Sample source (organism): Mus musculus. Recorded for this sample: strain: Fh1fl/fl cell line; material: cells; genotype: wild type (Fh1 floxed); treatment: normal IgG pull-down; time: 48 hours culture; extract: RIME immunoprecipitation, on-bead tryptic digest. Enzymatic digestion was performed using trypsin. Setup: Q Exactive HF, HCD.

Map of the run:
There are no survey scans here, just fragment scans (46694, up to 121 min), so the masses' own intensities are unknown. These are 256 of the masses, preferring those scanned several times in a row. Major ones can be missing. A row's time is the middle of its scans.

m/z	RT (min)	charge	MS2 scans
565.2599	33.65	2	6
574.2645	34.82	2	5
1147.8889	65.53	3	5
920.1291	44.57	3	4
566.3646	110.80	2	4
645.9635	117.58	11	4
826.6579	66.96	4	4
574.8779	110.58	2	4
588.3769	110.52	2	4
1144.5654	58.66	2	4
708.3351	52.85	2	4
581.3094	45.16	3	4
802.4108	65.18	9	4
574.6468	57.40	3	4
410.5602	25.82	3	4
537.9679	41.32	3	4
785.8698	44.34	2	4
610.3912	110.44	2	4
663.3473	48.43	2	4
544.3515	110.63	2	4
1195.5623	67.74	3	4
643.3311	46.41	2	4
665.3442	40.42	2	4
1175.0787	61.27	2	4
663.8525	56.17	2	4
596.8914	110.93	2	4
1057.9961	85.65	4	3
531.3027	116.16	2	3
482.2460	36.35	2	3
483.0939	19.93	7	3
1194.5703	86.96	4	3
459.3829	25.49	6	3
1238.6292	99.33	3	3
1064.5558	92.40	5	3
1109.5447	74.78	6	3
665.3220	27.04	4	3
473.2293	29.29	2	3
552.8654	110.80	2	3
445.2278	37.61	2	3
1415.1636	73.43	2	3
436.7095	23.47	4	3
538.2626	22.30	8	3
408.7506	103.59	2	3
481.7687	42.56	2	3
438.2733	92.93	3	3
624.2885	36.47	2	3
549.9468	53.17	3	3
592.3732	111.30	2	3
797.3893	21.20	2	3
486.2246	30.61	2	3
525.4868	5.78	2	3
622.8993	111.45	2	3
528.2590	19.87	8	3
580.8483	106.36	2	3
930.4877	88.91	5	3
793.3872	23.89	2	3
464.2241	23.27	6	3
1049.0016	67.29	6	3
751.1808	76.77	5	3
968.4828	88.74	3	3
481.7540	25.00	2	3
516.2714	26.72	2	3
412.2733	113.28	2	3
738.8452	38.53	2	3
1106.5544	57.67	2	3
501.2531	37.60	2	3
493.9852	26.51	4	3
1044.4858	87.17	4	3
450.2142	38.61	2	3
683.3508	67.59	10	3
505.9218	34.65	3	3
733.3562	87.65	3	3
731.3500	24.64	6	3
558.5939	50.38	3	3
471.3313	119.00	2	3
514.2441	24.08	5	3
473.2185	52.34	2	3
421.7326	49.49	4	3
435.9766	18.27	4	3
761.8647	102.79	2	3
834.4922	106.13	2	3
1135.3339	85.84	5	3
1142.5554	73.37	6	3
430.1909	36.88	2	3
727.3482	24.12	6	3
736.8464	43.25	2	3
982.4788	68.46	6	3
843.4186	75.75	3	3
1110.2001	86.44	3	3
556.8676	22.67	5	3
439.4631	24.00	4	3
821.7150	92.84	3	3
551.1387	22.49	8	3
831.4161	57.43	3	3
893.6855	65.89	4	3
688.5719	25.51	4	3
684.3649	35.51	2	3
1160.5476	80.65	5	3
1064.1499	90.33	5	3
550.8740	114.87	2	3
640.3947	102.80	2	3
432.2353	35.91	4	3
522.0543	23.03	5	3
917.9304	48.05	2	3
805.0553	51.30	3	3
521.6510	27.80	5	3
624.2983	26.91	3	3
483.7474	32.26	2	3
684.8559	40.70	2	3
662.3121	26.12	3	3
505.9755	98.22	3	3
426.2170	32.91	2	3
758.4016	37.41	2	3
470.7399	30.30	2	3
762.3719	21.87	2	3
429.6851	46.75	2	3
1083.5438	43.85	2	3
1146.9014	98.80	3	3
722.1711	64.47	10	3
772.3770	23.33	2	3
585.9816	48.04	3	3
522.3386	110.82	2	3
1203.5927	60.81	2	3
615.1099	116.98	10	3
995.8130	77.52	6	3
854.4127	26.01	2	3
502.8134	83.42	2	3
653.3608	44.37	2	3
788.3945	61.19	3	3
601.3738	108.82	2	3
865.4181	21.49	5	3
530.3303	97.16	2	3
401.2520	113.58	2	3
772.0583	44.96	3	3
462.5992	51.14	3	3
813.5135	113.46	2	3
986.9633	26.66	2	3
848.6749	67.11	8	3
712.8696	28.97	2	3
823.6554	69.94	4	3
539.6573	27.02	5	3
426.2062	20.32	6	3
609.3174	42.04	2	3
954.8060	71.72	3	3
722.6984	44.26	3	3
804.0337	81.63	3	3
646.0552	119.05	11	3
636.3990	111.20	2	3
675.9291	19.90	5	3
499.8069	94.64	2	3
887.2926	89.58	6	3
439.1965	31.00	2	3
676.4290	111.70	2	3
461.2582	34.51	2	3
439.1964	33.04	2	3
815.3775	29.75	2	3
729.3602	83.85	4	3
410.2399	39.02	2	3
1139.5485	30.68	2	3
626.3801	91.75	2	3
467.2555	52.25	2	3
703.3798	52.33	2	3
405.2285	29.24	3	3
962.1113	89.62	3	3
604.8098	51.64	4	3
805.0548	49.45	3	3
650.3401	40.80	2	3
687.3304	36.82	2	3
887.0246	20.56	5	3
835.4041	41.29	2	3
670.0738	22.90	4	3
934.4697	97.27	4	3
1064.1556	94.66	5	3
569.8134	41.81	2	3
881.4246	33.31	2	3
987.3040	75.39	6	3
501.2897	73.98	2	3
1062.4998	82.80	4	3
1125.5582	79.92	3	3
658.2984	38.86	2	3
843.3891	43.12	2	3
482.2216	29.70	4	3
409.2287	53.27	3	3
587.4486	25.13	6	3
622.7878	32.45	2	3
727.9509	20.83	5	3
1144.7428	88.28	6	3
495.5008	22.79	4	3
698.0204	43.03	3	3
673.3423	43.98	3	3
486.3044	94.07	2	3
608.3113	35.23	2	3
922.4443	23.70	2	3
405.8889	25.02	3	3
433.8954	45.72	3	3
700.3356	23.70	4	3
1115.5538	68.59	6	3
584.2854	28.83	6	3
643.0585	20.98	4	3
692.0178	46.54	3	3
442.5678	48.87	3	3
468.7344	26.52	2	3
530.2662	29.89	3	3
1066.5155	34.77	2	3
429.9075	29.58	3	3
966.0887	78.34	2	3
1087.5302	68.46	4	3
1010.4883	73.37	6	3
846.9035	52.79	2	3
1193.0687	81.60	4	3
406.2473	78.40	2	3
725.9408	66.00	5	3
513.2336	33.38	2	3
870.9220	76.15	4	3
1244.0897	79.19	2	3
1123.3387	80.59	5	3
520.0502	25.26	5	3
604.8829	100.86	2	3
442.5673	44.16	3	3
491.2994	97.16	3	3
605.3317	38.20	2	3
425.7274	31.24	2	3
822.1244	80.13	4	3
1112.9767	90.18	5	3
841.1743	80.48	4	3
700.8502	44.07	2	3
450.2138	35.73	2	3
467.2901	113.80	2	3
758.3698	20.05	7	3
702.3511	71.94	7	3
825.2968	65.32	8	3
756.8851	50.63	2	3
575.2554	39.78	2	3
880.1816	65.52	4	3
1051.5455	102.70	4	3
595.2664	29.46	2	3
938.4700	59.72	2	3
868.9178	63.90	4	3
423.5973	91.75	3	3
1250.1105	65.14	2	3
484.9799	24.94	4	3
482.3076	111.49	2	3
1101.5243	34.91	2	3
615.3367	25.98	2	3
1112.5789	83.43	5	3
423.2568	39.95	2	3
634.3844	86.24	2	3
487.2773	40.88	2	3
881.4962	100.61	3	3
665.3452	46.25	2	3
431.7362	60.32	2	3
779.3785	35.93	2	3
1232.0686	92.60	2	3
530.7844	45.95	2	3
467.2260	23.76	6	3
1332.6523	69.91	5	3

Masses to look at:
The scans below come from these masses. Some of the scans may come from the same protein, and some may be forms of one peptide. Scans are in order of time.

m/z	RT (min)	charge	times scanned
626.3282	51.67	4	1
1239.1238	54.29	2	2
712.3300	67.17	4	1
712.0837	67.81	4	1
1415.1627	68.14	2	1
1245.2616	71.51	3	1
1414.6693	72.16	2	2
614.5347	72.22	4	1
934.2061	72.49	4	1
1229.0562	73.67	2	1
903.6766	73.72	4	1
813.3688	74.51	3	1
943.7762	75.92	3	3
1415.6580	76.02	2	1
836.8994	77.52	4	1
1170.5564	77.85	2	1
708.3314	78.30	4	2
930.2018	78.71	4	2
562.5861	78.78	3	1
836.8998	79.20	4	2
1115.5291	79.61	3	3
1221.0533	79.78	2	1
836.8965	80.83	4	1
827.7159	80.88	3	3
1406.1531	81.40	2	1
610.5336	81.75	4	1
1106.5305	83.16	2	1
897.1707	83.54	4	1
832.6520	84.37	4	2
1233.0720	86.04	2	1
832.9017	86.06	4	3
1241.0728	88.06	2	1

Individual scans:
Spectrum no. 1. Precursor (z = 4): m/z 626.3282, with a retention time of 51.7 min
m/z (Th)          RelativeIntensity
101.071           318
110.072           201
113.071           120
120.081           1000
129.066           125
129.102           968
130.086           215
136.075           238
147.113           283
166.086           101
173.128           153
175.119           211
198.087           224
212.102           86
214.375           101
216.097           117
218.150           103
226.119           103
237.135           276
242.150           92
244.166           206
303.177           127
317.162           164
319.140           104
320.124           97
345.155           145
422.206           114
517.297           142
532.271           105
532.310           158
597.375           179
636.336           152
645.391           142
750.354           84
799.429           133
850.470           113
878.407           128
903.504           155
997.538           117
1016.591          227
Annotated peaks:
- 147.113: y1
- 532.310: y5
- 645.391: y6
- 198.087: b2
- 345.155: b3
- 129.102: y1-H2O
- 130.086: y1-NH3
- 113.071: a1
- 317.162: a3
- 101.071: imm Q
- 120.081: imm F
Interpretation: [Delta:H(2)C(2)]-NGFIQSLKDDPSQSTNVLGEAKK (35%)
From: Immunoglobulin G-binding protein A (spa, P38507, Staphylococcus aureus), a common contaminant, if the peptide is right

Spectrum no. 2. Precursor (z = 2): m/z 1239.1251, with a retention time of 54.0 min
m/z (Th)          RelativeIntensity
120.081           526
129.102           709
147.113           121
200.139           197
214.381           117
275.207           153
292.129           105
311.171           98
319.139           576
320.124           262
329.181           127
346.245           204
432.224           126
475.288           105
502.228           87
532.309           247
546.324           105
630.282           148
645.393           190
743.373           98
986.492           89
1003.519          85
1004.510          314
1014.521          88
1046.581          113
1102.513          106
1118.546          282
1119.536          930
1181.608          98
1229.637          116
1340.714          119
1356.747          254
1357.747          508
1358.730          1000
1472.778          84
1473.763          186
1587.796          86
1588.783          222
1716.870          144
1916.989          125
Annotated peaks:
- 147.113: y1
- 275.207: y2
- 346.245: y3
- 475.288: y4
- 532.309: y5
- 645.393: y6
- 1046.581: y10
- 1358.730: y13
- 1473.763: y14
- 1588.783: y15
- 1716.870: y16
- 1916.989: y18
- 319.139: b3
- 432.224: b4
- 1004.510: b9
- 1119.536: b10
- 129.102: y1-H2O
- 1340.714: y13-H2O
- 1014.521: y19-H2O 2+
- 630.282: b6-H2O
- 743.373: b7-H2O
- 986.492: b9-H2O
- 1102.513: b10-NH3
- 200.139: internal-AK
- 311.171: internal-EAK-H2O
- 329.181: internal-EAK
- 120.081: imm F
Interpretation: NGFIQ[Deamidated]SLKDDPSQSTNVLGEAKK (45%); alternatively N[Deamidated]GFIQSLKDDPSQSTNVLGEAKK (40%); alternatively NGFIQSLKDDPSQSTNVLGEAKK selected as M+1 (10%)
From: Immunoglobulin G-binding protein A (spa, P38507, Staphylococcus aureus), a common contaminant

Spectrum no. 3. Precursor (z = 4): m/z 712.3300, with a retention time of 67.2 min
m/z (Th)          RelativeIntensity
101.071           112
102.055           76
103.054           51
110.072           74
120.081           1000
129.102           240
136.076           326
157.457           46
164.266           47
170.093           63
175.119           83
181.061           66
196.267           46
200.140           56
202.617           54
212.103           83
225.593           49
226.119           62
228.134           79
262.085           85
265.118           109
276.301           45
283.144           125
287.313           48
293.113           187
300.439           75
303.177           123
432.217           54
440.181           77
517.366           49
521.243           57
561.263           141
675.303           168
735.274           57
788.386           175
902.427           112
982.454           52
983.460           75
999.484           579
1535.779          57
Annotated peaks:
- 175.119: y1
- 303.177: y2
- 432.217: y3
- 561.263: y4
- 675.303: y5
- 788.386: y6
- 902.427: y7
- 999.484: y8
- 982.454: y8-NH3
- 200.140: internal-LN-CO
- 212.103: internal-PN
- 228.134: internal-LN
- 262.085: internal-NM[Oxidation]
- 265.118: internal-YE-CO
- 293.113: internal-YE
- 440.181: internal-FYE
- 101.071: imm Q
- 102.055: imm E
- 120.081: imm F
- 136.076: imm Y
- 983.460: y8-NH3 iso1
Interpretation: FN[Deamidated]KDQQSAFYEILNM[Oxidation]PNLNEEQR selected as M+1 (30%); alternatively FNKDQQSAFYEILN[Deamidated]M[Oxidation]PNLNEEQR selected as M+1 (15%); alternatively FN[Deamidated]KDQQSAFYEILN[Deamidated]M[Oxidation]PNLNEEQR (15%); alternatively FN[Deamidated]KDQQ[Deamidated]SAFYEILNM[Oxidation]PNLNEEQR (10%)
From: Immunoglobulin G-binding protein A (spa, P38507, Staphylococcus aureus), a common contaminant, if the peptide is right

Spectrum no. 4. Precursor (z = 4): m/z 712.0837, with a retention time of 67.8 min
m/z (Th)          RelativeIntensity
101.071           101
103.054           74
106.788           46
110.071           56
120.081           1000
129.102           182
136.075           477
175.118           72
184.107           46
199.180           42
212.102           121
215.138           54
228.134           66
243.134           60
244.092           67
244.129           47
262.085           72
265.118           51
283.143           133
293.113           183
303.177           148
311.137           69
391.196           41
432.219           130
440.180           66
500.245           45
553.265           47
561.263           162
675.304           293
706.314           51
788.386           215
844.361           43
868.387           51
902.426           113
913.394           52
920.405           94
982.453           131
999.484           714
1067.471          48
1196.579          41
Annotated peaks:
- 175.118: y1
- 303.177: y2
- 432.219: y3
- 561.263: y4
- 675.304: y5
- 788.386: y6
- 902.426: y7
- 999.484: y8
- 500.245: y8 2+
- 391.196: b3
- 920.405: b8
- 1067.471: b9
- 982.453: y8-NH3
- 184.107: internal-PN-CO
- 212.102: internal-PN
- 215.138: internal-EI-CO
- 228.134: internal-LN
- 243.134: internal-EI
- 244.092: internal-DQ
- 244.129: internal-N[Deamidated]K
- 262.085: internal-NM[Oxidation]
- 265.118: internal-YE-CO
- 283.143: internal-FY-CO
- 293.113: internal-YE
- 311.137: internal-FY
- 440.180: internal-FYE
- 553.265: internal-FYEI
- 101.071: imm Q
- 120.081: imm F
- 136.075: imm Y
Interpretation: FN[Deamidated]KDQQSAFYEILNM[Oxidation]PNLNEEQR (80%); alternatively FNKDQ[Deamidated]QSAFYEILNM[Oxidation]PNLNEEQR (5%); alternatively FNKDQQ[Deamidated]SAFYEILNM[Oxidation]PNLNEEQR (5%)
From: Immunoglobulin G-binding protein A (spa, P38507, Staphylococcus aureus), a common contaminant

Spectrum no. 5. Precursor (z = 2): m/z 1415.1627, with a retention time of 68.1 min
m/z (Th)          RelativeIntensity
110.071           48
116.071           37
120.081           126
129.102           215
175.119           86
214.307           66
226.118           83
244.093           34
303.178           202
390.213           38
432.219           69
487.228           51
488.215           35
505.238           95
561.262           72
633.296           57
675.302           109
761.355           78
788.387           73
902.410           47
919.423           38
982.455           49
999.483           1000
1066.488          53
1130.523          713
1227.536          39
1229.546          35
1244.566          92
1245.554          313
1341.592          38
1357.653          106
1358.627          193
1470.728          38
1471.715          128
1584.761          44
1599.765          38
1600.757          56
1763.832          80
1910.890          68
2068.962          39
Annotated peaks:
- 175.119: y1
- 303.178: y2
- 432.219: y3
- 561.262: y4
- 675.302: y5
- 788.387: y6
- 999.483: y8
- 1130.523: y9
- 1245.554: y10
- 1471.715: y12
- 1600.757: y13
- 1763.832: y14
- 1910.890: y15
- 2068.962: y17
- 390.213: b3
- 505.238: b4
- 633.296: b5
- 761.355: b6
- 919.423: b8
- 1066.488: b9
- 1229.546: b10
- 1584.761: b13
- 982.455: y8-NH3
- 1227.536: y10-H2O
- 487.228: b4-H2O
- 488.215: b4-NH3
- 244.093: internal-DQ
- 120.081: imm F
Interpretation: FNKDQQSAFYEILN[Deamidated]MPNLNEEQR (99%)
From: Immunoglobulin G-binding protein A (spa, P38507, Staphylococcus aureus), a common contaminant

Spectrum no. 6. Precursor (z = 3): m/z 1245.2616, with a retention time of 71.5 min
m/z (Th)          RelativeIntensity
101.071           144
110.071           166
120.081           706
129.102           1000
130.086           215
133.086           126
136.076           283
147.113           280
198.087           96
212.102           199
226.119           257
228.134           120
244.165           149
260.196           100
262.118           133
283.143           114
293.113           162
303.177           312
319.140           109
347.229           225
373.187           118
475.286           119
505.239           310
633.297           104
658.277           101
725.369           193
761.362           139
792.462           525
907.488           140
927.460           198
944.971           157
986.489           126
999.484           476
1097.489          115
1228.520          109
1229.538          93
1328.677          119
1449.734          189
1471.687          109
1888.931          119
Relative to scan 5, the neutral mass is about 904.45 Da heavier. Shared peaks include scan 5's b4, b5 and b6.
Annotated peaks:
- 147.113: y1
- 260.196: y2
- 347.229: y3
- 475.286: y4
- 792.462: y7
- 907.488: y8
- 1449.734: y12
- 725.369: y12 2+
- 1888.931: y16
- 944.971: y16 2+
- 262.118: b2
- 505.239: b4
- 633.297: b5
- 761.362: b6
- 1471.687: b12
- 129.102: y1-H2O
- 130.086: y1-NH3
- 373.187: b3-NH3
- 212.102: internal-PN
- 228.134: internal-LN
- 293.113: internal-YE
- 101.071: imm Q
- 120.081: imm F
- 136.076: imm Y
Interpretation: FNKDQQSAFYEILNM[Oxidation]PNLN[Deamidated]EEQRN[Deamidated]GFIQSLK (80%); alternatively FNKDQQSAFYEILNM[Oxidation]PN[Deamidated]LNEEQRN[Deamidated]GFIQSLK (10%)
From: Immunoglobulin G-binding protein A (spa, P38507, Staphylococcus aureus), a common contaminant

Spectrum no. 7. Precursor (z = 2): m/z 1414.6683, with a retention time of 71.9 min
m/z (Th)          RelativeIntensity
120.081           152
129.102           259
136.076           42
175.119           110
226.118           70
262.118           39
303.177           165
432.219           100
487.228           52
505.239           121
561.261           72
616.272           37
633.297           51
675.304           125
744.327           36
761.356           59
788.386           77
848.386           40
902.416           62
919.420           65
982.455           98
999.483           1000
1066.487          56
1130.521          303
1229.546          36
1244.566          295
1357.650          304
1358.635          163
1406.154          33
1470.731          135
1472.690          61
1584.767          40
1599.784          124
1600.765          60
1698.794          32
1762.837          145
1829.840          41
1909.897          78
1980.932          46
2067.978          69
Against scan 5, the neutral mass is about 0.99 Da lighter. Shared peaks include scan 5's y1, y2, y3, y4, y5, y6, y8 and y9. Shifted by that mass: that scan's y10 to 1244.566, y12 to 1470.731, y13 to 1599.784, y14 to 1762.837, y15 to 1909.897.
Annotated peaks:
- 175.119: y1
- 303.177: y2
- 432.219: y3
- 561.261: y4
- 675.304: y5
- 788.386: y6
- 999.483: y8
- 1130.521: y9
- 1244.566: y10
- 1357.650: y11
- 1470.731: y12
- 1599.784: y13
- 1762.837: y14
- 1909.897: y15
- 1980.932: y16
- 2067.978: y17
- 262.118: b2
- 505.239: b4
- 633.297: b5
- 761.356: b6
- 848.386: b7
- 919.420: b8
- 1066.487: b9
- 1229.546: b10
- 1584.767: b13
- 1698.794: b14
- 1829.840: b15
- 982.455: y8-NH3
- 487.228: b4-H2O
- 616.272: b5-NH3
- 744.327: b6-NH3
- 1406.154: precursor-NH3 2+
- 120.081: imm F
- 136.076: imm Y
Interpretation: FNKDQQSAFYEILNMPNLNEEQR (99%)
From: Immunoglobulin G-binding protein A (spa, P38507, Staphylococcus aureus), a common contaminant

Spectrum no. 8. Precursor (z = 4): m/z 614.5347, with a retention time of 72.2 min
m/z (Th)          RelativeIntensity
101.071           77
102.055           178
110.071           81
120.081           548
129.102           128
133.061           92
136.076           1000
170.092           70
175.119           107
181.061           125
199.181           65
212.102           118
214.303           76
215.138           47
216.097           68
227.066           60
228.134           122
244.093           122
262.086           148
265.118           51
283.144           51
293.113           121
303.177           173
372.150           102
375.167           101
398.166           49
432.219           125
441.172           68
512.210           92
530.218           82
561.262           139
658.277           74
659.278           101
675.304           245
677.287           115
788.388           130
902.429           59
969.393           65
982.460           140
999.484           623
Against scan 7, this peptide measures about 373.21 Da lighter. Recurring here: scan 7's y1, y2, y3, y4, y5, y6 and y8.
Annotated peaks:
- 175.119: y1
- 303.177: y2
- 432.219: y3
- 561.262: y4
- 675.304: y5
- 788.388: y6
- 902.429: y7
- 999.484: y8
- 244.093: b2
- 372.150: b3
- 530.218: b5
- 677.287: b6
- 969.393: b8
- 658.277: y5-NH3
- 982.460: y8-NH3
- 227.066: b2-NH3
- 441.172: b4-H2O
- 512.210: b5-H2O
- 659.278: b6-H2O
- 216.097: a2
- 212.102: internal-PN
- 228.134: internal-LN
- 262.086: internal-NM[Oxidation]
- 265.118: internal-YE-CO
- 293.113: internal-YE
- 375.167: internal-LNM[Oxidation]
- 101.071: imm Q
- 102.055: imm E
- 120.081: imm F
- 136.076: imm Y
Interpretation: DQQSAFYEILNM[Oxidation]PNLNEEQR (99%)
From: Immunoglobulin G-binding protein A (spa, P38507, Staphylococcus aureus), a common contaminant

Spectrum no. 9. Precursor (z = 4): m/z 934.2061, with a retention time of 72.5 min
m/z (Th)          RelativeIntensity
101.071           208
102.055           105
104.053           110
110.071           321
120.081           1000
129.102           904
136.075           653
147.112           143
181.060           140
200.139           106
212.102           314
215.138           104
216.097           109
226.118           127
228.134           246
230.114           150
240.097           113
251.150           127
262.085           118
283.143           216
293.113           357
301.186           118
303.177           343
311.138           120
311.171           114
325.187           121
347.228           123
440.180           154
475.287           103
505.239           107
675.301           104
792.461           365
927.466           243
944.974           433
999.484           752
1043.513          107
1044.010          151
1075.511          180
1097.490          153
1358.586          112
Annotated peaks:
- 147.112: y1
- 347.228: y3
- 475.287: y4
- 792.461: y7
- 944.974: y16 2+
- 1075.511: y18 2+
- 505.239: b4
- 129.102: y1-H2O
- 1043.513: y18-CH4SO 2+
- 440.180: internal-FYE
- 101.071: imm Q
- 102.055: imm E
- 104.053: imm M
- 120.081: imm F
- 136.075: imm Y
- 1044.010: y18-CH4SO 2+ iso1
Interpretation: FNKDQQSAFYEILNM[Oxidation]PN[Deamidated]LNEEQRN[Deamidated]GFIQSLK (35%); alternatively FNKDQQSAFYEILNM[Oxidation]PNLN[Deamidated]EEQRN[Deamidated]GFIQSLK (30%); alternatively FNKDQQSAFYEILNM[Oxidation]PNLNEEQ[Deamidated]RN[Deamidated]GFIQSLK (15%)
From: Immunoglobulin G-binding protein A (spa, P38507, Staphylococcus aureus), a common contaminant, if the peptide is right

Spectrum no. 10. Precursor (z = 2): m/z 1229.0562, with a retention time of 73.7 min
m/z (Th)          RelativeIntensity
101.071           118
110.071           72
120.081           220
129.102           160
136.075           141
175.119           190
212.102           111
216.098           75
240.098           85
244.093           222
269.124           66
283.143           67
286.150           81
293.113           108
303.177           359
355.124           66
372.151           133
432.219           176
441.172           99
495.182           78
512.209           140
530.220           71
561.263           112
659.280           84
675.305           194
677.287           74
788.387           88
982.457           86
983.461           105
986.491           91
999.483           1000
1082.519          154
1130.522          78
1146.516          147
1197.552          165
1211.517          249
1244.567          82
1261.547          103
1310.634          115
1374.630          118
Annotated peaks:
- 175.119: y1
- 303.177: y2
- 432.219: y3
- 561.263: y4
- 675.305: y5
- 788.387: y6
- 999.483: y8
- 1146.516: y9
- 1261.547: y10
- 1374.630: y11
- 244.093: b2
- 372.151: b3
- 530.220: b5
- 677.287: b6
- 286.150: y2-NH3
- 982.457: y8-NH3
- 1082.519: y9-CH4SO
- 1197.552: y10-CH4SO
- 1310.634: y11-CH4SO
- 355.124: b3-NH3
- 441.172: b4-H2O
- 512.209: b5-H2O
- 659.280: b6-H2O
- 216.098: a2
- 212.102: internal-PN
- 293.113: internal-YE
- 101.071: imm Q
- 120.081: imm F
- 136.075: imm Y
- 983.461: y8-NH3 iso1
Interpretation: DQQSAFYEILN[Deamidated]M[Oxidation]PNLNEEQR selected as M+1 (90%)
From: Immunoglobulin G-binding protein A (spa, P38507, Staphylococcus aureus), a common contaminant

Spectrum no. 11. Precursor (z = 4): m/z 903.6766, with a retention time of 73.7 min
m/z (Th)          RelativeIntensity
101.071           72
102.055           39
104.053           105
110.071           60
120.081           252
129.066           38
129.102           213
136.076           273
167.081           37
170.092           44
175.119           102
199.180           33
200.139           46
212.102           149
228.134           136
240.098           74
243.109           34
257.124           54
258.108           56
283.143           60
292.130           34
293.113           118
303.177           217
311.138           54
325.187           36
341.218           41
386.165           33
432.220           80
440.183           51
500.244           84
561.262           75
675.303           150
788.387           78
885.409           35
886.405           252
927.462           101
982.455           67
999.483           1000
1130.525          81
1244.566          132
Annotated peaks:
- 175.119: y1
- 303.177: y2
- 432.220: y3
- 561.262: y4
- 675.303: y5
- 788.387: y6
- 999.483: y8
- 500.244: y8 2+
- 1130.525: y9
- 1244.566: y10
- 258.108: b3
- 386.165: b4
- 885.409: y7-NH3
- 982.455: y8-NH3
- 240.098: b3-H2O
- 200.139: internal-LN-CO
- 212.102: internal-PN
- 228.134: internal-LN
- 243.109: internal-QN
- 257.124: internal-QQ
- 283.143: internal-FY-CO
- 293.113: internal-YE
- 311.138: internal-FY
- 325.187: internal-PNL
- 341.218: internal-ILN
- 440.183: internal-FYE
- 101.071: imm Q
- 102.055: imm E
- 104.053: imm M
- 120.081: imm F
- 136.076: imm Y
Interpretation: ADAQQNK[Formyl]FNKDQQSAFYEILNMPNLNEEQR (25%); alternatively ADAQQNKFNK[Formyl]DQQSAFYEILNMPNLNEEQR (15%)
From: Immunoglobulin G-binding protein A (spa, P38507, Staphylococcus aureus), a common contaminant, if the peptide is right

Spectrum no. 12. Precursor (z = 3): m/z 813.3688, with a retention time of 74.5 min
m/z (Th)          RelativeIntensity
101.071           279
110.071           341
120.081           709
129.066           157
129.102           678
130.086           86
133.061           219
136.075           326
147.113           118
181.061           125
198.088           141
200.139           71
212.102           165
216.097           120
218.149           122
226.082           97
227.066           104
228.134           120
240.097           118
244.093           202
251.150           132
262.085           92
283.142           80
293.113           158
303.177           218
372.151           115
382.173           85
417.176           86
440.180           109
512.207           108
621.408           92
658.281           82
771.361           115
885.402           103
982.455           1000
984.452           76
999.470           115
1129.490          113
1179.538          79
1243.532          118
Annotated peaks:
- 303.177: y2
- 658.281: y5
- 771.361: y6
- 885.402: y7
- 982.455: y8
- 1129.490: y9
- 1243.532: y10
- 244.093: b2
- 372.151: b3
- 1179.538: y10-CH4SO
- 226.082: b2-H2O
- 227.066: b2-NH3
- 512.207: b5-H2O
- 216.097: a2
- 200.139: internal-LN-CO
- 212.102: internal-PN
- 228.134: internal-LN
- 262.085: internal-NM[Oxidation]
- 293.113: internal-YE
- 382.173: internal-AFY
- 440.180: internal-FYE
- 101.071: imm Q
- 120.081: imm F
- 136.075: imm Y
Interpretation: DQQSAFYEILNM[Oxidation]PNLN[Ammonia-loss]EEQR (35%)
From: Immunoglobulin G-binding protein A (spa, P38507, Staphylococcus aureus), a common contaminant, if the peptide is right

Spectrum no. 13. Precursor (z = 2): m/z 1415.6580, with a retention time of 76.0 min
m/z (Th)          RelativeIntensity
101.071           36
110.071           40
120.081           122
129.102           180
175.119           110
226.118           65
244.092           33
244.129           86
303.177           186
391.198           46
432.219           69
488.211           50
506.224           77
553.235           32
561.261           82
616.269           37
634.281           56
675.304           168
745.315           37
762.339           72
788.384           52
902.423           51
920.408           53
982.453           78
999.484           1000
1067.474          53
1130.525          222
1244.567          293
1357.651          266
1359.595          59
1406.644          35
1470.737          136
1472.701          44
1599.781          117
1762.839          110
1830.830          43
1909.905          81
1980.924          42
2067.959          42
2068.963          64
Annotated peaks:
- 175.119: y1
- 303.177: y2
- 432.219: y3
- 561.261: y4
- 675.304: y5
- 788.384: y6
- 902.423: y7
- 999.484: y8
- 1130.525: y9
- 1244.567: y10
- 1357.651: y11
- 1470.737: y12
- 1599.781: y13
- 1762.839: y14
- 1909.905: y15
- 2067.959: y17
- 391.198: b3
- 506.224: b4
- 634.281: b5
- 762.339: b6
- 920.408: b8
- 1067.474: b9
- 1830.830: b15
- 982.453: y8-NH3
- 488.211: b4-H2O
- 616.269: b5-H2O
- 745.315: b6-NH3
- 1406.644: precursor-NH3 2+
- 244.092: internal-DQ
- 244.129: internal-N[Deamidated]K
- 101.071: imm Q
- 120.081: imm F
- 2068.963: y17 iso1
Interpretation: FN[Deamidated]KDQQSAFYEILNMPNLNEEQR selected as M+1 (90%)
From: Immunoglobulin G-binding protein A (spa, P38507, Staphylococcus aureus), a common contaminant

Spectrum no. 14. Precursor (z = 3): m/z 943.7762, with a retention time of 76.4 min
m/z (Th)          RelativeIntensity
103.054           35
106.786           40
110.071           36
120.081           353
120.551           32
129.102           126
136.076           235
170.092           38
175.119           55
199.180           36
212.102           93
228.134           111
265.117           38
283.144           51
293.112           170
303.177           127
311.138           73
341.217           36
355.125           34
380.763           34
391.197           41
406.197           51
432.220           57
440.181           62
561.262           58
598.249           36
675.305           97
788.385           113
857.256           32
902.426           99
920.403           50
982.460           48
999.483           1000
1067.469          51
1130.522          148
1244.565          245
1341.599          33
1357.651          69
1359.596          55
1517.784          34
Same neutral mass as scan 5, at another charge, but 8 min later. A modification may sit on another residue here, which would move the fragments between the two sites. The peaks in common include that scan's y1, y2, y3, y4, y5, y6, y8 and y9.
Annotated peaks:
- 175.119: y1
- 303.177: y2
- 432.220: y3
- 561.262: y4
- 675.305: y5
- 788.385: y6
- 902.426: y7
- 999.483: y8
- 1130.522: y9
- 1244.565: y10
- 1357.651: y11
- 391.197: b3
- 920.403: b8
- 1067.469: b9
- 1359.596: b11
- 982.460: y8-NH3
- 212.102: internal-PN
- 228.134: internal-LN
- 265.117: internal-YE-CO
- 283.144: internal-FY-CO
- 293.112: internal-YE
- 311.138: internal-FY
- 341.217: internal-ILN
- 406.197: internal-YEI
- 440.181: internal-FYE
- 120.081: imm F
- 136.076: imm Y
Interpretation: FN[Deamidated]KDQQSAFYEILNMPNLNEEQR (80%)
From: Immunoglobulin G-binding protein A (spa, P38507, Staphylococcus aureus), a common contaminant, if the peptide is right

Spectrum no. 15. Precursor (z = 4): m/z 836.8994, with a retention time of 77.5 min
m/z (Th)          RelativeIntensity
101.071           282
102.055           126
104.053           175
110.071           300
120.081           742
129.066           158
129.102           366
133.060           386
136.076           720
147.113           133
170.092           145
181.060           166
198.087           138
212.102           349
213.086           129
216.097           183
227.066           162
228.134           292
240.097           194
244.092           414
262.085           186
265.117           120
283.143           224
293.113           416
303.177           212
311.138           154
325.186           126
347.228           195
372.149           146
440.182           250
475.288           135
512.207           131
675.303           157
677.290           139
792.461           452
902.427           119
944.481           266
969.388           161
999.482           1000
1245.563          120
Annotated peaks:
- 147.113: y1
- 347.228: y3
- 475.288: y4
- 792.461: y7
- 944.481: y16 2+
- 244.092: b2
- 372.149: b3
- 677.290: b6
- 969.388: b8
- 129.102: y1-H2O
- 227.066: b2-NH3
- 512.207: b5-H2O
- 216.097: a2
- 212.102: internal-PN
- 228.134: internal-LN
- 262.085: internal-NM[Oxidation]
- 265.117: internal-YE-CO
- 283.143: internal-FY-CO
- 293.113: internal-YE
- 311.138: internal-FY
- 325.186: internal-PNL
- 440.182: internal-FYE
- 101.071: imm Q
- 102.055: imm E
- 104.053: imm M
- 120.081: imm F
- 136.076: imm Y
Interpretation: DQQSAFYEILNM[Oxidation]PNLNEEQRN[Deamidated]GFIQSLK selected as M+1 (40%); alternatively DQQSAFYEILN[Deamidated]M[Oxidation]PNLNEEQRN[Deamidated]GFIQSLK (35%)
From: Immunoglobulin G-binding protein A (spa, P38507, Staphylococcus aureus), a common contaminant, if the peptide is right

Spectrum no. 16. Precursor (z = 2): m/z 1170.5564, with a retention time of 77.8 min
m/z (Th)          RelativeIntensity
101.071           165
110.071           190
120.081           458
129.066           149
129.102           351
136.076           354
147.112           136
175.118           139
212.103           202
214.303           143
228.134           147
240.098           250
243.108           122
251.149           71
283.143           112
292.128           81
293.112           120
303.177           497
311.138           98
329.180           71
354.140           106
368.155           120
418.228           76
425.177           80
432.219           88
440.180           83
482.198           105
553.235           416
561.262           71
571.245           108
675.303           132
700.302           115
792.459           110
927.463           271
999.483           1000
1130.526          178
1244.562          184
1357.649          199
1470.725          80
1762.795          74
Relative to scan 8, the neutral mass is about 115.01 Da lighter. Shared peaks include scan 8's y1, y2, y3, y4, y5 and y8.
Annotated peaks:
- 175.118: y1
- 303.177: y2
- 432.219: y3
- 561.262: y4
- 675.303: y5
- 999.483: y8
- 240.098: b2-NH3
- 1762.795: b15-NH3
- 101.071: a1
- 212.103: internal-PN
- 228.134: internal-LN
- 283.143: internal-FY-CO
- 293.112: internal-YE
- 311.138: internal-FY
- 440.180: internal-FYE
- 120.081: imm F
- 136.076: imm Y
Interpretation: QQSAFYEILNM[Oxidation]PNLNEEQR (80%)
From: Immunoglobulin G-binding protein A (spa, P38507, Staphylococcus aureus), a common contaminant, if the peptide is right

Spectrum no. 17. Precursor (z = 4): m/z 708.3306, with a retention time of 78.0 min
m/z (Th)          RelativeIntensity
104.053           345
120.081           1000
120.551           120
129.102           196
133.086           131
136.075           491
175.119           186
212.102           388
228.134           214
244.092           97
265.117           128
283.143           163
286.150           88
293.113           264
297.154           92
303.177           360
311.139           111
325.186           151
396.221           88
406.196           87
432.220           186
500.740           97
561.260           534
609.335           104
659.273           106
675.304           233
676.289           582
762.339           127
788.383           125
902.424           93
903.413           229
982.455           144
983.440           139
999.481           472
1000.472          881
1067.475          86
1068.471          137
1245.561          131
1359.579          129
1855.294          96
Annotated peaks:
- 175.119: y1
- 303.177: y2
- 432.220: y3
- 561.260: y4
- 675.304: y5
- 788.383: y6
- 903.413: y7
- 1000.472: y8
- 500.740: y8 2+
- 762.339: b6
- 1067.475: b9
- 1359.579: b11
- 286.150: y2-NH3
- 982.455: y8-H2O
- 983.440: y8-NH3
- 228.134: internal-LN
- 244.092: internal-DQ
- 265.117: internal-YE-CO
- 283.143: internal-FY-CO
- 293.113: internal-YE
- 311.139: internal-FY
- 406.196: internal-YEI
- 104.053: imm M
- 120.081: imm F
- 136.075: imm Y
Interpretation: FN[Deamidated]KDQQSAFYEILNMPN[Deamidated]LNEEQR (40%); alternatively FN[Deamidated]KDQQSAFYEILNMPNLN[Deamidated]EEQR (20%); alternatively FNKDQ[Deamidated]QSAFYEILNMPN[Deamidated]LNEEQR (10%); alternatively FNKDQQ[Deamidated]SAFYEILNMPN[Deamidated]LNEEQR (10%)
From: Immunoglobulin G-binding protein A (spa, P38507, Staphylococcus aureus), a common contaminant

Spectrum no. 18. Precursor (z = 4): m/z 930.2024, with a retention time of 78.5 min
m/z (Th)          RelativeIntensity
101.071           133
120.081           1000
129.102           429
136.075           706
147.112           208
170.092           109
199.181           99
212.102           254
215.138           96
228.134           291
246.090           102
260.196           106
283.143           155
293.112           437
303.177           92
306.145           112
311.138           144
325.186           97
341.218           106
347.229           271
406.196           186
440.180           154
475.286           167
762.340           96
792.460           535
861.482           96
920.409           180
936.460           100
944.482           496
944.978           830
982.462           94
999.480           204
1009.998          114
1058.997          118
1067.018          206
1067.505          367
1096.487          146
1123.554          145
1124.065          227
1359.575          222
Annotated peaks:
- 147.112: y1
- 260.196: y2
- 347.229: y3
- 475.286: y4
- 792.460: y7
- 944.482: y16 2+
- 1009.998: y17 2+
- 1067.018: y18 2+
- 1123.554: y19 2+
- 762.340: b6
- 920.409: b8
- 1359.575: b11
- 129.102: y1-H2O
- 212.102: internal-PN
- 228.134: internal-LN
- 246.090: internal-NM
- 283.143: internal-FY-CO
- 293.112: internal-YE
- 306.145: internal-SAF
- 311.138: internal-FY
- 325.186: internal-PNL
- 341.218: internal-ILN
- 406.196: internal-YEI
- 440.180: internal-FYE
- 101.071: imm Q
- 120.081: imm F
- 136.075: imm Y
- 944.978: y16 2+ iso1
- 1124.065: y19 2+ iso1
Interpretation: FN[Deamidated]KDQQSAFYEILNMPNLNEEQRN[Deamidated]GFIQSLK (45%); alternatively FNKDQ[Deamidated]QSAFYEILNMPNLNEEQRN[Deamidated]GFIQSLK (15%); alternatively FNKDQQ[Deamidated]SAFYEILNMPNLNEEQRN[Deamidated]GFIQSLK (15%)
From: Immunoglobulin G-binding protein A (spa, P38507, Staphylococcus aureus), a common contaminant, if the peptide is right

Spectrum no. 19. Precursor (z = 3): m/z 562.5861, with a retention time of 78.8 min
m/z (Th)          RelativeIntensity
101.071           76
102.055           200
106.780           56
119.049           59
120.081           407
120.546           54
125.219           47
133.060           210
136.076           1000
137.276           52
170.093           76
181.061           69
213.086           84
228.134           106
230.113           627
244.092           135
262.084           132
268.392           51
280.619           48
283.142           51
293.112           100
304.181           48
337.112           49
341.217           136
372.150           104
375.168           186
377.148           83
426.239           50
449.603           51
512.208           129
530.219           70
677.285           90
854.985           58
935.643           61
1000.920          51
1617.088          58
Against scan 8, this peptide measures about 769.37 Da lighter. Shared peaks include scan 8's b2, b3, b5 and b6. Shifted by that mass: scan 8's y7 to 133.060 (y1 here), y8 to 230.113 (y2 here).
Annotated peaks:
- 133.060: y1
- 230.113: y2
- 377.148: y3
- 244.092: b2
- 372.150: b3
- 530.219: b5
- 677.285: b6
- 213.086: y2-NH3
- 512.208: b5-H2O
- 228.134: internal-LN
- 262.084: internal-NM[Oxidation]
- 293.112: internal-YE
- 341.217: internal-ILN
- 375.168: internal-LNM[Oxidation]
- 101.071: imm Q
- 102.055: imm E
- 120.081: imm F
- 136.076: imm Y
Interpretation: DQQSAFYEILNM[Oxidation]PN (99%)
From: Immunoglobulin G-binding protein A (spa, P38507, Staphylococcus aureus), a common contaminant

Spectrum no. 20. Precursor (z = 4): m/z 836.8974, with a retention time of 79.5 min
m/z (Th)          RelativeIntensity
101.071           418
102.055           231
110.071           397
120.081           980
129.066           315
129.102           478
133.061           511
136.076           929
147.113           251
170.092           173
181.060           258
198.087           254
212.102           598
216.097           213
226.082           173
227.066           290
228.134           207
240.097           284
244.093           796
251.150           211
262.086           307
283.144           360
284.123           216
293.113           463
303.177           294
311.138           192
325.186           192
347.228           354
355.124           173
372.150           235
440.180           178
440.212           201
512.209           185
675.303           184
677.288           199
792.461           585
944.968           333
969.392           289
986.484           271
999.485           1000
Annotated peaks:
- 147.113: y1
- 347.228: y3
- 792.461: y7
- 944.968: y16 2+
- 244.093: b2
- 372.150: b3
- 677.288: b6
- 969.392: b8
- 129.102: y1-H2O
- 226.082: b2-H2O
- 227.066: b2-NH3
- 355.124: b3-NH3
- 512.209: b5-H2O
- 216.097: a2
- 212.102: internal-PN
- 228.134: internal-LN
- 262.086: internal-NM[Oxidation]
- 283.144: internal-FY-CO
- 293.113: internal-YE
- 311.138: internal-FY
- 325.186: internal-PNL
- 440.180: internal-FYE
- 440.212: internal-PNLN[Deamidated]
- 101.071: imm Q
- 102.055: imm E
- 120.081: imm F
- 136.076: imm Y
Interpretation: DQQSAFYEILNM[Oxidation]PNLN[Deamidated]EEQRN[Deamidated]GFIQSLK (30%); alternatively DQQSAFYEILNM[Oxidation]PN[Deamidated]LNEEQRN[Deamidated]GFIQSLK (30%); alternatively DQQSAFYEILNM[Oxidation]PNLNEEQ[Deamidated]RN[Deamidated]GFIQSLK (15%)
From: Immunoglobulin G-binding protein A (spa, P38507, Staphylococcus aureus), a common contaminant, if the peptide is right

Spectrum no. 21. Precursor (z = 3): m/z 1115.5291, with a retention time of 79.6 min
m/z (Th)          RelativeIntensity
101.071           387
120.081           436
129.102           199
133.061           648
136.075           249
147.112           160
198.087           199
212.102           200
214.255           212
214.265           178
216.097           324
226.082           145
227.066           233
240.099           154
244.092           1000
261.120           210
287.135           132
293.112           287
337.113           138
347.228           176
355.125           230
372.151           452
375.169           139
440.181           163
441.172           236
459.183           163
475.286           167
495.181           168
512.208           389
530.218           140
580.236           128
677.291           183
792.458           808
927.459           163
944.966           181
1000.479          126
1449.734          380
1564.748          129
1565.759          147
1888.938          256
Compared with scan 8, this peptide measures about 889.46 Da heavier. Shared peaks include scan 8's b2, b3, b5 and b6. Shifted by that mass: that scan's y5 to 1564.748 (y13 here), y8 to 1888.938 (y16 here).
Annotated peaks:
- 147.112: y1
- 347.228: y3
- 475.286: y4
- 792.458: y7
- 1449.734: y12
- 1564.748: y13
- 1888.938: y16
- 944.966: y16 2+
- 244.092: b2
- 372.151: b3
- 459.183: b4
- 530.218: b5
- 677.291: b6
- 129.102: y1-H2O
- 226.082: b2-H2O
- 227.066: b2-NH3
- 355.125: b3-NH3
- 441.172: b4-H2O
- 512.208: b5-H2O
- 216.097: a2
- 212.102: internal-PN
- 287.135: internal-QSA
- 293.112: internal-YE
- 375.169: internal-LNM[Oxidation]
- 440.181: internal-FYE
- 101.071: imm Q
- 120.081: imm F
- 136.075: imm Y
- 1565.759: y13 iso1
Interpretation: DQQSAFYEILNM[Oxidation]PNLN[Deamidated]EEQRN[Deamidated]GFIQSLK (80%)
From: Immunoglobulin G-binding protein A (spa, P38507, Staphylococcus aureus), a common contaminant, if the peptide is right

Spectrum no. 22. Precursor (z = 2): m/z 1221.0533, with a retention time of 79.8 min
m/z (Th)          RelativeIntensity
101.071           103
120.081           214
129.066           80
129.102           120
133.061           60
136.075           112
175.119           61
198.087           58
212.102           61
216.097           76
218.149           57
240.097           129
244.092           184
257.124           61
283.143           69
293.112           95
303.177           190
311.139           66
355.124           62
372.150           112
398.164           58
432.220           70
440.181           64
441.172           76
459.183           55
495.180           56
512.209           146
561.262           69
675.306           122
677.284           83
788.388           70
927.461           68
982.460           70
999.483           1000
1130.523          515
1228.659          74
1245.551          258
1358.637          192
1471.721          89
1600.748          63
Annotated peaks:
- 175.119: y1
- 303.177: y2
- 432.220: y3
- 561.262: y4
- 675.306: y5
- 788.388: y6
- 999.483: y8
- 1130.523: y9
- 1245.551: y10
- 1358.637: y11
- 1471.721: y12
- 1600.748: y13
- 244.092: b2
- 372.150: b3
- 459.183: b4
- 677.284: b6
- 982.460: y8-NH3
- 355.124: b3-NH3
- 441.172: b4-H2O
- 512.209: b5-H2O
- 216.097: a2
- 212.102: internal-PN
- 257.124: internal-QQ
- 283.143: internal-FY-CO
- 293.112: internal-YE
- 311.139: internal-FY
- 440.181: internal-FYE
- 101.071: imm Q
- 120.081: imm F
- 136.075: imm Y
Interpretation: DQQSAFYEILN[Deamidated]MPNLNEEQR selected as M+1 (90%)
From: Immunoglobulin G-binding protein A (spa, P38507, Staphylococcus aureus), a common contaminant

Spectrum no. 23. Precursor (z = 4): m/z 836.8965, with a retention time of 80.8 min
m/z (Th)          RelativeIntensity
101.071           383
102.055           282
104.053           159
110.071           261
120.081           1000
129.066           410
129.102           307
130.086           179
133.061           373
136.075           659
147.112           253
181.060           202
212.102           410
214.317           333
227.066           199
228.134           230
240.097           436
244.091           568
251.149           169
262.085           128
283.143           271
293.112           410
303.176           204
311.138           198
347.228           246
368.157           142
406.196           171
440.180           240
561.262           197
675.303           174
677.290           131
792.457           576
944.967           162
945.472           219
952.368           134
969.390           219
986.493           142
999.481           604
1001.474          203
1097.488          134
Annotated peaks:
- 147.112: y1
- 347.228: y3
- 792.457: y7
- 944.967: y16 2+
- 244.091: b2
- 677.290: b6
- 969.390: b8
- 129.102: y1-H2O
- 130.086: y1-NH3
- 227.066: b2-NH3
- 952.368: b8-NH3
- 406.196: internal-YEI
- 440.180: internal-FYE
- 101.071: imm Q
- 102.055: imm E
- 104.053: imm M
- 120.081: imm F
- 136.075: imm Y
- 945.472: y16 2+ iso1
Interpretation: DQQSAFYEILNM[Oxidation]PNLN[Deamidated]EEQRN[Deamidated]GFIQSLK (30%); alternatively DQQSAFYEILNM[Oxidation]PN[Deamidated]LNEEQRN[Deamidated]GFIQSLK (30%); alternatively DQQSAFYEILNM[Oxidation]PNLNEEQ[Deamidated]RN[Deamidated]GFIQSLK (15%)
From: Immunoglobulin G-binding protein A (spa, P38507, Staphylococcus aureus), a common contaminant, if the peptide is right

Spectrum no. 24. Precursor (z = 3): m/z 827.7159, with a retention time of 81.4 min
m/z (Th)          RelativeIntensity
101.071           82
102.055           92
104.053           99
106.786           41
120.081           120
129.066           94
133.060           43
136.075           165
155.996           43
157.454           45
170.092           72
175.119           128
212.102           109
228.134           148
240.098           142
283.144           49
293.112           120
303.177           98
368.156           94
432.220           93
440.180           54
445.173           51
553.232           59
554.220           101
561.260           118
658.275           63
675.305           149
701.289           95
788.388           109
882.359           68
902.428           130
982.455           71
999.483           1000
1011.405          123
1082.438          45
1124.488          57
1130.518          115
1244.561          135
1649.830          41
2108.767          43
Compared with scan 8, the neutral mass is about 26.02 Da heavier. The peaks in common include scan 8's y1, y2, y3, y4, y5, y6, y7 and y8.
Annotated peaks:
- 175.119: y1
- 303.177: y2
- 432.220: y3
- 561.260: y4
- 675.305: y5
- 788.388: y6
- 902.428: y7
- 999.483: y8
- 1130.518: y9
- 1244.561: y10
- 882.359: b7
- 1011.405: b8
- 1124.488: b9
- 658.275: y5-NH3
- 982.455: y8-NH3
- 554.220: b5-H2O
- 701.289: b6-H2O
- 212.102: internal-PN
- 228.134: internal-LN
- 293.112: internal-YE
- 440.180: internal-FYE
- 101.071: imm Q
- 102.055: imm E
- 104.053: imm M
- 120.081: imm F
- 136.075: imm Y
Interpretation: [Acetyl]-DQQSAFYEILNMPNLNEEQR (65%)
From: Immunoglobulin G-binding protein A (spa, P38507, Staphylococcus aureus), a common contaminant, if the peptide is right

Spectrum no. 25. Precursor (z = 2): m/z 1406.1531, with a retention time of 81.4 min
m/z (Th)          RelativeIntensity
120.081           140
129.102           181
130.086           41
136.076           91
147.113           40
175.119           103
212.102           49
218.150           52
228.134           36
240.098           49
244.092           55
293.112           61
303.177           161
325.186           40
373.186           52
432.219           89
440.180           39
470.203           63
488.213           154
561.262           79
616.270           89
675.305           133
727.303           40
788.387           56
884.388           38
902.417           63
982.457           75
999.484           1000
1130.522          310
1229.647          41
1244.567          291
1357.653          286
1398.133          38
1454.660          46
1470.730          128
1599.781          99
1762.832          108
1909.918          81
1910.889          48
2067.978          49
Annotated peaks:
- 175.119: y1
- 303.177: y2
- 432.219: y3
- 561.262: y4
- 675.305: y5
- 788.387: y6
- 999.484: y8
- 1130.522: y9
- 1244.567: y10
- 1357.653: y11
- 1470.730: y12
- 1599.781: y13
- 1762.832: y14
- 1909.918: y15
- 2067.978: y17
- 373.186: b3
- 488.213: b4
- 616.270: b5
- 1454.660: b12
- 982.457: y8-NH3
- 470.203: b4-H2O
- 727.303: b6-NH3
- 884.388: b8-H2O
- 212.102: internal-PN
- 228.134: internal-LN
- 244.092: internal-DQ
- 293.112: internal-YE
- 325.186: internal-PNL
- 440.180: internal-FYE
- 120.081: imm F
- 136.076: imm Y
Interpretation: FN[Ammonia-loss]KDQQSAFYEILNMPNLNEEQR (30%)
From: Immunoglobulin G-binding protein A (spa, P38507, Staphylococcus aureus), a common contaminant, if the peptide is right

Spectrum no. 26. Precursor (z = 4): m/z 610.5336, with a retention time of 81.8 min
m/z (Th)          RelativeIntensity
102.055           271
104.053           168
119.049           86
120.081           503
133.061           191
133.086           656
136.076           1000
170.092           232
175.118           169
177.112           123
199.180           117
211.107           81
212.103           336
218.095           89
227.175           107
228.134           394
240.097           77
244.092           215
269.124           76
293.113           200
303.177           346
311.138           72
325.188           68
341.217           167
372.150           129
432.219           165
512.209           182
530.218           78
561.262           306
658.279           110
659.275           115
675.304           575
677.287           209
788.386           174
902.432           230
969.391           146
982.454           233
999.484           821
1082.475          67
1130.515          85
Against scan 8, the neutral mass is about 16.00 Da lighter. Shared peaks include scan 8's y1, y2, y3, y4, y5, y6, y7 and y8.
Annotated peaks:
- 175.118: y1
- 303.177: y2
- 432.219: y3
- 561.262: y4
- 675.304: y5
- 788.386: y6
- 902.432: y7
- 999.484: y8
- 1130.515: y9
- 244.092: b2
- 372.150: b3
- 530.218: b5
- 677.287: b6
- 969.391: b8
- 1082.475: b9
- 658.279: y5-NH3
- 982.454: y8-NH3
- 512.209: b5-H2O
- 659.275: b6-H2O
- 199.180: internal-IL-CO
- 212.103: internal-PN
- 227.175: internal-IL
- 228.134: internal-LN
- 293.113: internal-YE
- 311.138: internal-FY
- 325.188: internal-PNL
- 341.217: internal-ILN
- 102.055: imm E
- 104.053: imm M
- 120.081: imm F
- 136.076: imm Y
Interpretation: DQQSAFYEILNMPNLNEEQR (99%)
From: Immunoglobulin G-binding protein A (spa, P38507, Staphylococcus aureus), a common contaminant

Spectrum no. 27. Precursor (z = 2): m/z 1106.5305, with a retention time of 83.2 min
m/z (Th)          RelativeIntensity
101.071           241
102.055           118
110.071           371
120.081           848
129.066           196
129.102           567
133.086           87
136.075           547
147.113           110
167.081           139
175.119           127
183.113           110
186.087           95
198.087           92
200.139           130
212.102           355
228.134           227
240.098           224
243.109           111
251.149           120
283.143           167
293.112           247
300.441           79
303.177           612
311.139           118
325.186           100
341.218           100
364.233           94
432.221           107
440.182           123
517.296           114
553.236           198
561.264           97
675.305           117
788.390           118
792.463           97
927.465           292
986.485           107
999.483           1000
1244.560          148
Relative to scan 8, the neutral mass is about 243.06 Da lighter. Shared peaks include scan 8's y1, y2, y3, y4, y5, y6 and y8.
Annotated peaks:
- 175.119: y1
- 303.177: y2
- 432.221: y3
- 561.264: y4
- 675.305: y5
- 788.390: y6
- 999.483: y8
- 198.087: b2-H2O
- 101.071: a1
- 200.139: internal-LN-CO
- 212.102: internal-PN
- 228.134: internal-LN
- 283.143: internal-FY-CO
- 293.112: internal-YE
- 311.139: internal-FY
- 325.186: internal-PNL
- 341.218: internal-ILN
- 440.182: internal-FYE
- 102.055: imm E
- 120.081: imm F
- 136.075: imm Y
Interpretation: QSAFYEILNM[Oxidation]PNLNEEQR (75%)
From: Immunoglobulin G-binding protein A (spa, P38507, Staphylococcus aureus), a common contaminant, if the peptide is right

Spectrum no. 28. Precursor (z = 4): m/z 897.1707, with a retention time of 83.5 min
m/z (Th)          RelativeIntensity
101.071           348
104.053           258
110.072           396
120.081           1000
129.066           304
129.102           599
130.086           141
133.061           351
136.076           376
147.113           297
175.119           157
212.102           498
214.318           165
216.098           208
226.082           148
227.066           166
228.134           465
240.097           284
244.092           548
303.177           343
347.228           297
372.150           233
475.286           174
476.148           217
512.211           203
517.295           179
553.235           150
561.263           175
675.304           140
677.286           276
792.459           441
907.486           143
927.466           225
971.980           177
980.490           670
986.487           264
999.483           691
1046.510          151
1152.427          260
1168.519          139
Annotated peaks: -
Interpretation: unidentified

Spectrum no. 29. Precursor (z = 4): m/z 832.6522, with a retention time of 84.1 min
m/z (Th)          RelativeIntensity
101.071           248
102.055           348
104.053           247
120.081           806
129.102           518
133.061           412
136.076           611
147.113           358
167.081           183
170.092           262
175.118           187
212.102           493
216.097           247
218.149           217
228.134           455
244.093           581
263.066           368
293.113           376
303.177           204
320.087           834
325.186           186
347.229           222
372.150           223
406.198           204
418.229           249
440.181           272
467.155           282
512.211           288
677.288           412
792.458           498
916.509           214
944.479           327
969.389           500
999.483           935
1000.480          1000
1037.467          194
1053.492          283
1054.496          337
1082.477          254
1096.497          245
Compared with scan 26, this peptide measures about 888.47 Da heavier. Shared peaks include that scan's b2, b3, b6, b8 and b9.
Annotated peaks:
- 147.113: y1
- 347.229: y3
- 792.458: y7
- 944.479: y16 2+
- 244.093: b2
- 372.150: b3
- 677.288: b6
- 969.389: b8
- 1082.477: b9
- 129.102: y1-H2O
- 512.211: b5-H2O
- 216.097: a2
- 325.186: internal-PNL
- 406.198: internal-YEI
- 440.181: internal-FYE
- 101.071: imm Q
- 102.055: imm E
- 104.053: imm M
- 120.081: imm F
- 136.076: imm Y
Interpretation: DQQSAFYEILNMPNLNEEQRN[Deamidated]GFIQSLK (60%); alternatively DQQSAFYEILNMPN[Deamidated]LNEEQRNGFIQSLK (10%); alternatively DQQSAFYEILNMPNLN[Deamidated]EEQRNGFIQSLK (10%)
From: Immunoglobulin G-binding protein A (spa, P38507, Staphylococcus aureus), a common contaminant, if the peptide is right

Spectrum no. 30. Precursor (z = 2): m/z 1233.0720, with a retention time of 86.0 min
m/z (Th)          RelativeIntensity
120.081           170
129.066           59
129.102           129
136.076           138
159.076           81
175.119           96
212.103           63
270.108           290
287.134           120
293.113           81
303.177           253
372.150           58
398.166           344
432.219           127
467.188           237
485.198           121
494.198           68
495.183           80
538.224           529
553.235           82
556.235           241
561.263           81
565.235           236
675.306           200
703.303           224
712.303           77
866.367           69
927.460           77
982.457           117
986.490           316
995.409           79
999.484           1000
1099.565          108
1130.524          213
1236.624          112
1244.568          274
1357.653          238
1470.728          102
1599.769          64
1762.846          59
Compared with scan 26, the neutral mass is about 26.02 Da heavier. Shared peaks include that scan's y1, y2, y3, y4, y5, y8 and y9. Moved by the same mass: scan 26's b3 to 398.166, b5 to 556.235, b6 to 703.303, b8 to 995.409.
Annotated peaks:
- 175.119: y1
- 303.177: y2
- 432.219: y3
- 561.263: y4
- 675.306: y5
- 999.484: y8
- 1130.524: y9
- 1244.568: y10
- 1357.653: y11
- 1470.728: y12
- 1599.769: y13
- 1762.846: y14
- 270.108: b2
- 398.166: b3
- 485.198: b4
- 556.235: b5
- 703.303: b6
- 866.367: b7
- 995.409: b8
- 982.457: y8-NH3
- 467.188: b4-H2O
- 538.224: b5-H2O
- 159.076: internal-SA
- 212.103: internal-PN
- 287.134: internal-QSA
- 293.113: internal-YE
- 120.081: imm F
- 136.076: imm Y
Interpretation: [Delta:H(2)C(2)]-DQQSAFYEILNMPNLNEEQR (90%)
From: Immunoglobulin G-binding protein A (spa, P38507, Staphylococcus aureus), a common contaminant

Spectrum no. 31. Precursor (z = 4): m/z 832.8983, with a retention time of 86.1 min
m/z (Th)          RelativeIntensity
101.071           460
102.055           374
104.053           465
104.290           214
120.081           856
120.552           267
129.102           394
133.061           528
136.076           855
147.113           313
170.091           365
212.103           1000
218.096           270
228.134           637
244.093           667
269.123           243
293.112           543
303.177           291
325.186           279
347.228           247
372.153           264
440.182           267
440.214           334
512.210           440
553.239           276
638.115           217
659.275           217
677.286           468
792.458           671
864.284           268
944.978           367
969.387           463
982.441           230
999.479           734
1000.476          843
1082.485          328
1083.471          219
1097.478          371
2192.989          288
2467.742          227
Annotated peaks:
- 147.113: y1
- 347.228: y3
- 792.458: y7
- 944.978: y16 2+
- 244.093: b2
- 372.153: b3
- 677.286: b6
- 969.387: b8
- 1082.485: b9
- 129.102: y1-H2O
- 512.210: b5-H2O
- 659.275: b6-H2O
- 440.182: internal-FYE
- 440.214: internal-PN[Deamidated]LN
- 101.071: imm Q
- 102.055: imm E
- 104.053: imm M
- 120.081: imm F
- 136.076: imm Y
Interpretation: DQQSAFYEILNMPN[Deamidated]LNEEQRN[Deamidated]GFIQSLK (30%); alternatively DQQSAFYEILNMPNLN[Deamidated]EEQRN[Deamidated]GFIQSLK (25%); alternatively DQQSAFYEILNMPNLNEEQ[Deamidated]RN[Deamidated]GFIQSLK (15%); alternatively DQQSAFYEILNMPNLNEEQRN[Deamidated]GFIQ[Deamidated]SLK (5%)
From: Immunoglobulin G-binding protein A (spa, P38507, Staphylococcus aureus), a common contaminant, if the peptide is right

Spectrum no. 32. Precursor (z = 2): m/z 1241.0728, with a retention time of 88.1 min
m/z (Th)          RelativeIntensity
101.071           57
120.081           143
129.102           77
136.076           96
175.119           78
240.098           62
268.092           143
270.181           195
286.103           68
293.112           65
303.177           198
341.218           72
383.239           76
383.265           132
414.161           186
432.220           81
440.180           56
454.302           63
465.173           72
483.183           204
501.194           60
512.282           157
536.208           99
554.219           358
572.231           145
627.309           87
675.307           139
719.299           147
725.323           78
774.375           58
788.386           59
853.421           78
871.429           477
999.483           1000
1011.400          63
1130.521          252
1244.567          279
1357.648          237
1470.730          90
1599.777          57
Relative to scan 26, the neutral mass is about 42.03 Da heavier. The peaks in common include that scan's y1, y2, y3, y5, y6, y8 and y9. Shifted by that mass: scan 26's b5 to 572.231, b6 to 719.299, b8 to 1011.400.
Annotated peaks:
- 175.119: y1
- 303.177: y2
- 432.220: y3
- 675.307: y5
- 788.386: y6
- 999.483: y8
- 1130.521: y9
- 1244.567: y10
- 1357.648: y11
- 1470.730: y12
- 1599.777: y13
- 286.103: b2
- 414.161: b3
- 501.194: b4
- 572.231: b5
- 719.299: b6
- 1011.400: b8
- 268.092: b2-H2O
- 483.183: b4-H2O
- 554.219: b5-H2O
- 293.112: internal-YE
- 341.218: internal-ILN
- 440.180: internal-FYE
- 101.071: imm Q
- 120.081: imm F
- 136.076: imm Y
Interpretation: [Acetyl]-DQQSAFYEILNMPNLNEEQR (90%)
From: Immunoglobulin G-binding protein A (spa, P38507, Staphylococcus aureus), a common contaminant

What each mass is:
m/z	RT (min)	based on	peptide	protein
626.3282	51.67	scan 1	[Delta:H(2)C(2)]-NGFIQSLKDDPSQSTNVLGEAKK (only a guess)	spa of Staphylococcus aureus, a contaminant, if the peptide is right
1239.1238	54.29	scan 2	NGFIQ[Deamidated]SLKDDPSQSTNVLGEAKK (modification uncertain)	spa of Staphylococcus aureus, a contaminant
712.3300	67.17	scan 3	FN[Deamidated]KDQQSAFYEILNM[Oxidation]PNLNEEQR selected as M+1 (only a guess)	spa of Staphylococcus aureus, a contaminant, if the peptide is right
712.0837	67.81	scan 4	FN[Deamidated]KDQQSAFYEILNM[Oxidation]PNLNEEQR (site uncertain)	spa of Staphylococcus aureus, a contaminant
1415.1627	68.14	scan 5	FNKDQQSAFYEILN[Deamidated]MPNLNEEQR	spa of Staphylococcus aureus, a contaminant
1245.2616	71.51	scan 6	FNKDQQSAFYEILNM[Oxidation]PNLN[Deamidated]EEQRN[Deamidated]GFIQSLK (site uncertain)	spa of Staphylococcus aureus, a contaminant
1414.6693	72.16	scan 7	FNKDQQSAFYEILNMPNLNEEQR	spa of Staphylococcus aureus, a contaminant
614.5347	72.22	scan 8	DQQSAFYEILNM[Oxidation]PNLNEEQR	spa of Staphylococcus aureus, a contaminant
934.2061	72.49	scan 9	FNKDQQSAFYEILNM[Oxidation]PN[Deamidated]LNEEQRN[Deamidated]GFIQSLK (only a guess)	spa of Staphylococcus aureus, a contaminant, if the peptide is right
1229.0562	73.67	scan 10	DQQSAFYEILN[Deamidated]M[Oxidation]PNLNEEQR selected as M+1	spa of Staphylococcus aureus, a contaminant
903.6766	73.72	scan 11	ADAQQNK[Formyl]FNKDQQSAFYEILNMPNLNEEQR (only a guess)	spa of Staphylococcus aureus, a contaminant, if the peptide is right
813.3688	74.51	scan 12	DQQSAFYEILNM[Oxidation]PNLN[Ammonia-loss]EEQR (only a guess)	spa of Staphylococcus aureus, a contaminant, if the peptide is right
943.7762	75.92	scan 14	FN[Deamidated]KDQQSAFYEILNMPNLNEEQR (uncertain)	spa of Staphylococcus aureus, a contaminant, if the peptide is right
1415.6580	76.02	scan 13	FN[Deamidated]KDQQSAFYEILNMPNLNEEQR selected as M+1	spa of Staphylococcus aureus, a contaminant
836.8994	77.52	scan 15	DQQSAFYEILNM[Oxidation]PNLNEEQRN[Deamidated]GFIQSLK selected as M+1 (only a guess)	spa of Staphylococcus aureus, a contaminant, if the peptide is right
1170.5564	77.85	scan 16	QQSAFYEILNM[Oxidation]PNLNEEQR (uncertain)	spa of Staphylococcus aureus, a contaminant, if the peptide is right
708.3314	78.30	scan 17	FN[Deamidated]KDQQSAFYEILNMPN[Deamidated]LNEEQR (site uncertain)	spa of Staphylococcus aureus, a contaminant
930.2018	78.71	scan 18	FN[Deamidated]KDQQSAFYEILNMPNLNEEQRN[Deamidated]GFIQSLK (only a guess)	spa of Staphylococcus aureus, a contaminant, if the peptide is right
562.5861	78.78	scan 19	DQQSAFYEILNM[Oxidation]PN	spa of Staphylococcus aureus, a contaminant
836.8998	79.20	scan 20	DQQSAFYEILNM[Oxidation]PNLN[Deamidated]EEQRN[Deamidated]GFIQSLK (only a guess)	spa of Staphylococcus aureus, a contaminant, if the peptide is right
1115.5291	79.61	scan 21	DQQSAFYEILNM[Oxidation]PNLN[Deamidated]EEQRN[Deamidated]GFIQSLK (uncertain)	spa of Staphylococcus aureus, a contaminant, if the peptide is right
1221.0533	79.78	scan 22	DQQSAFYEILN[Deamidated]MPNLNEEQR selected as M+1	spa of Staphylococcus aureus, a contaminant
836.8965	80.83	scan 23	DQQSAFYEILNM[Oxidation]PNLN[Deamidated]EEQRN[Deamidated]GFIQSLK (only a guess)	spa of Staphylococcus aureus, a contaminant, if the peptide is right
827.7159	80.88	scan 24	[Acetyl]-DQQSAFYEILNMPNLNEEQR (uncertain)	spa of Staphylococcus aureus, a contaminant, if the peptide is right
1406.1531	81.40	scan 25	FN[Ammonia-loss]KDQQSAFYEILNMPNLNEEQR (only a guess)	spa of Staphylococcus aureus, a contaminant, if the peptide is right
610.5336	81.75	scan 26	DQQSAFYEILNMPNLNEEQR	spa of Staphylococcus aureus, a contaminant
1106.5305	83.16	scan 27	QSAFYEILNM[Oxidation]PNLNEEQR (uncertain)	spa of Staphylococcus aureus, a contaminant, if the peptide is right
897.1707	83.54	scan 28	unknown	-
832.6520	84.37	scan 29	DQQSAFYEILNMPNLNEEQRN[Deamidated]GFIQSLK (uncertain)	spa of Staphylococcus aureus, a contaminant, if the peptide is right
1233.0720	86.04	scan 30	[Delta:H(2)C(2)]-DQQSAFYEILNMPNLNEEQR	spa of Staphylococcus aureus, a contaminant
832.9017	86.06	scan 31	DQQSAFYEILNMPN[Deamidated]LNEEQRN[Deamidated]GFIQSLK (only a guess)	spa of Staphylococcus aureus, a contaminant, if the peptide is right
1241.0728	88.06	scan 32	[Acetyl]-DQQSAFYEILNMPNLNEEQR	spa of Staphylococcus aureus, a contaminant

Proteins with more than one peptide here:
- Scans 2, 4, 5, 6, 7, 8, 10, 13, 17, 19, 22, 26, 30 and 32: 5 peptides of Immunoglobulin G-binding protein A (spa, P38507, Staphylococcus aureus), a common contaminant. These scans cover residues 100-145 of its 508 residues. Scans 1, 3, 9, 11, 12, 14, 15, 16, 18, 20, 21, 23, 24, 25, 27, 29 and 31 may belong here too.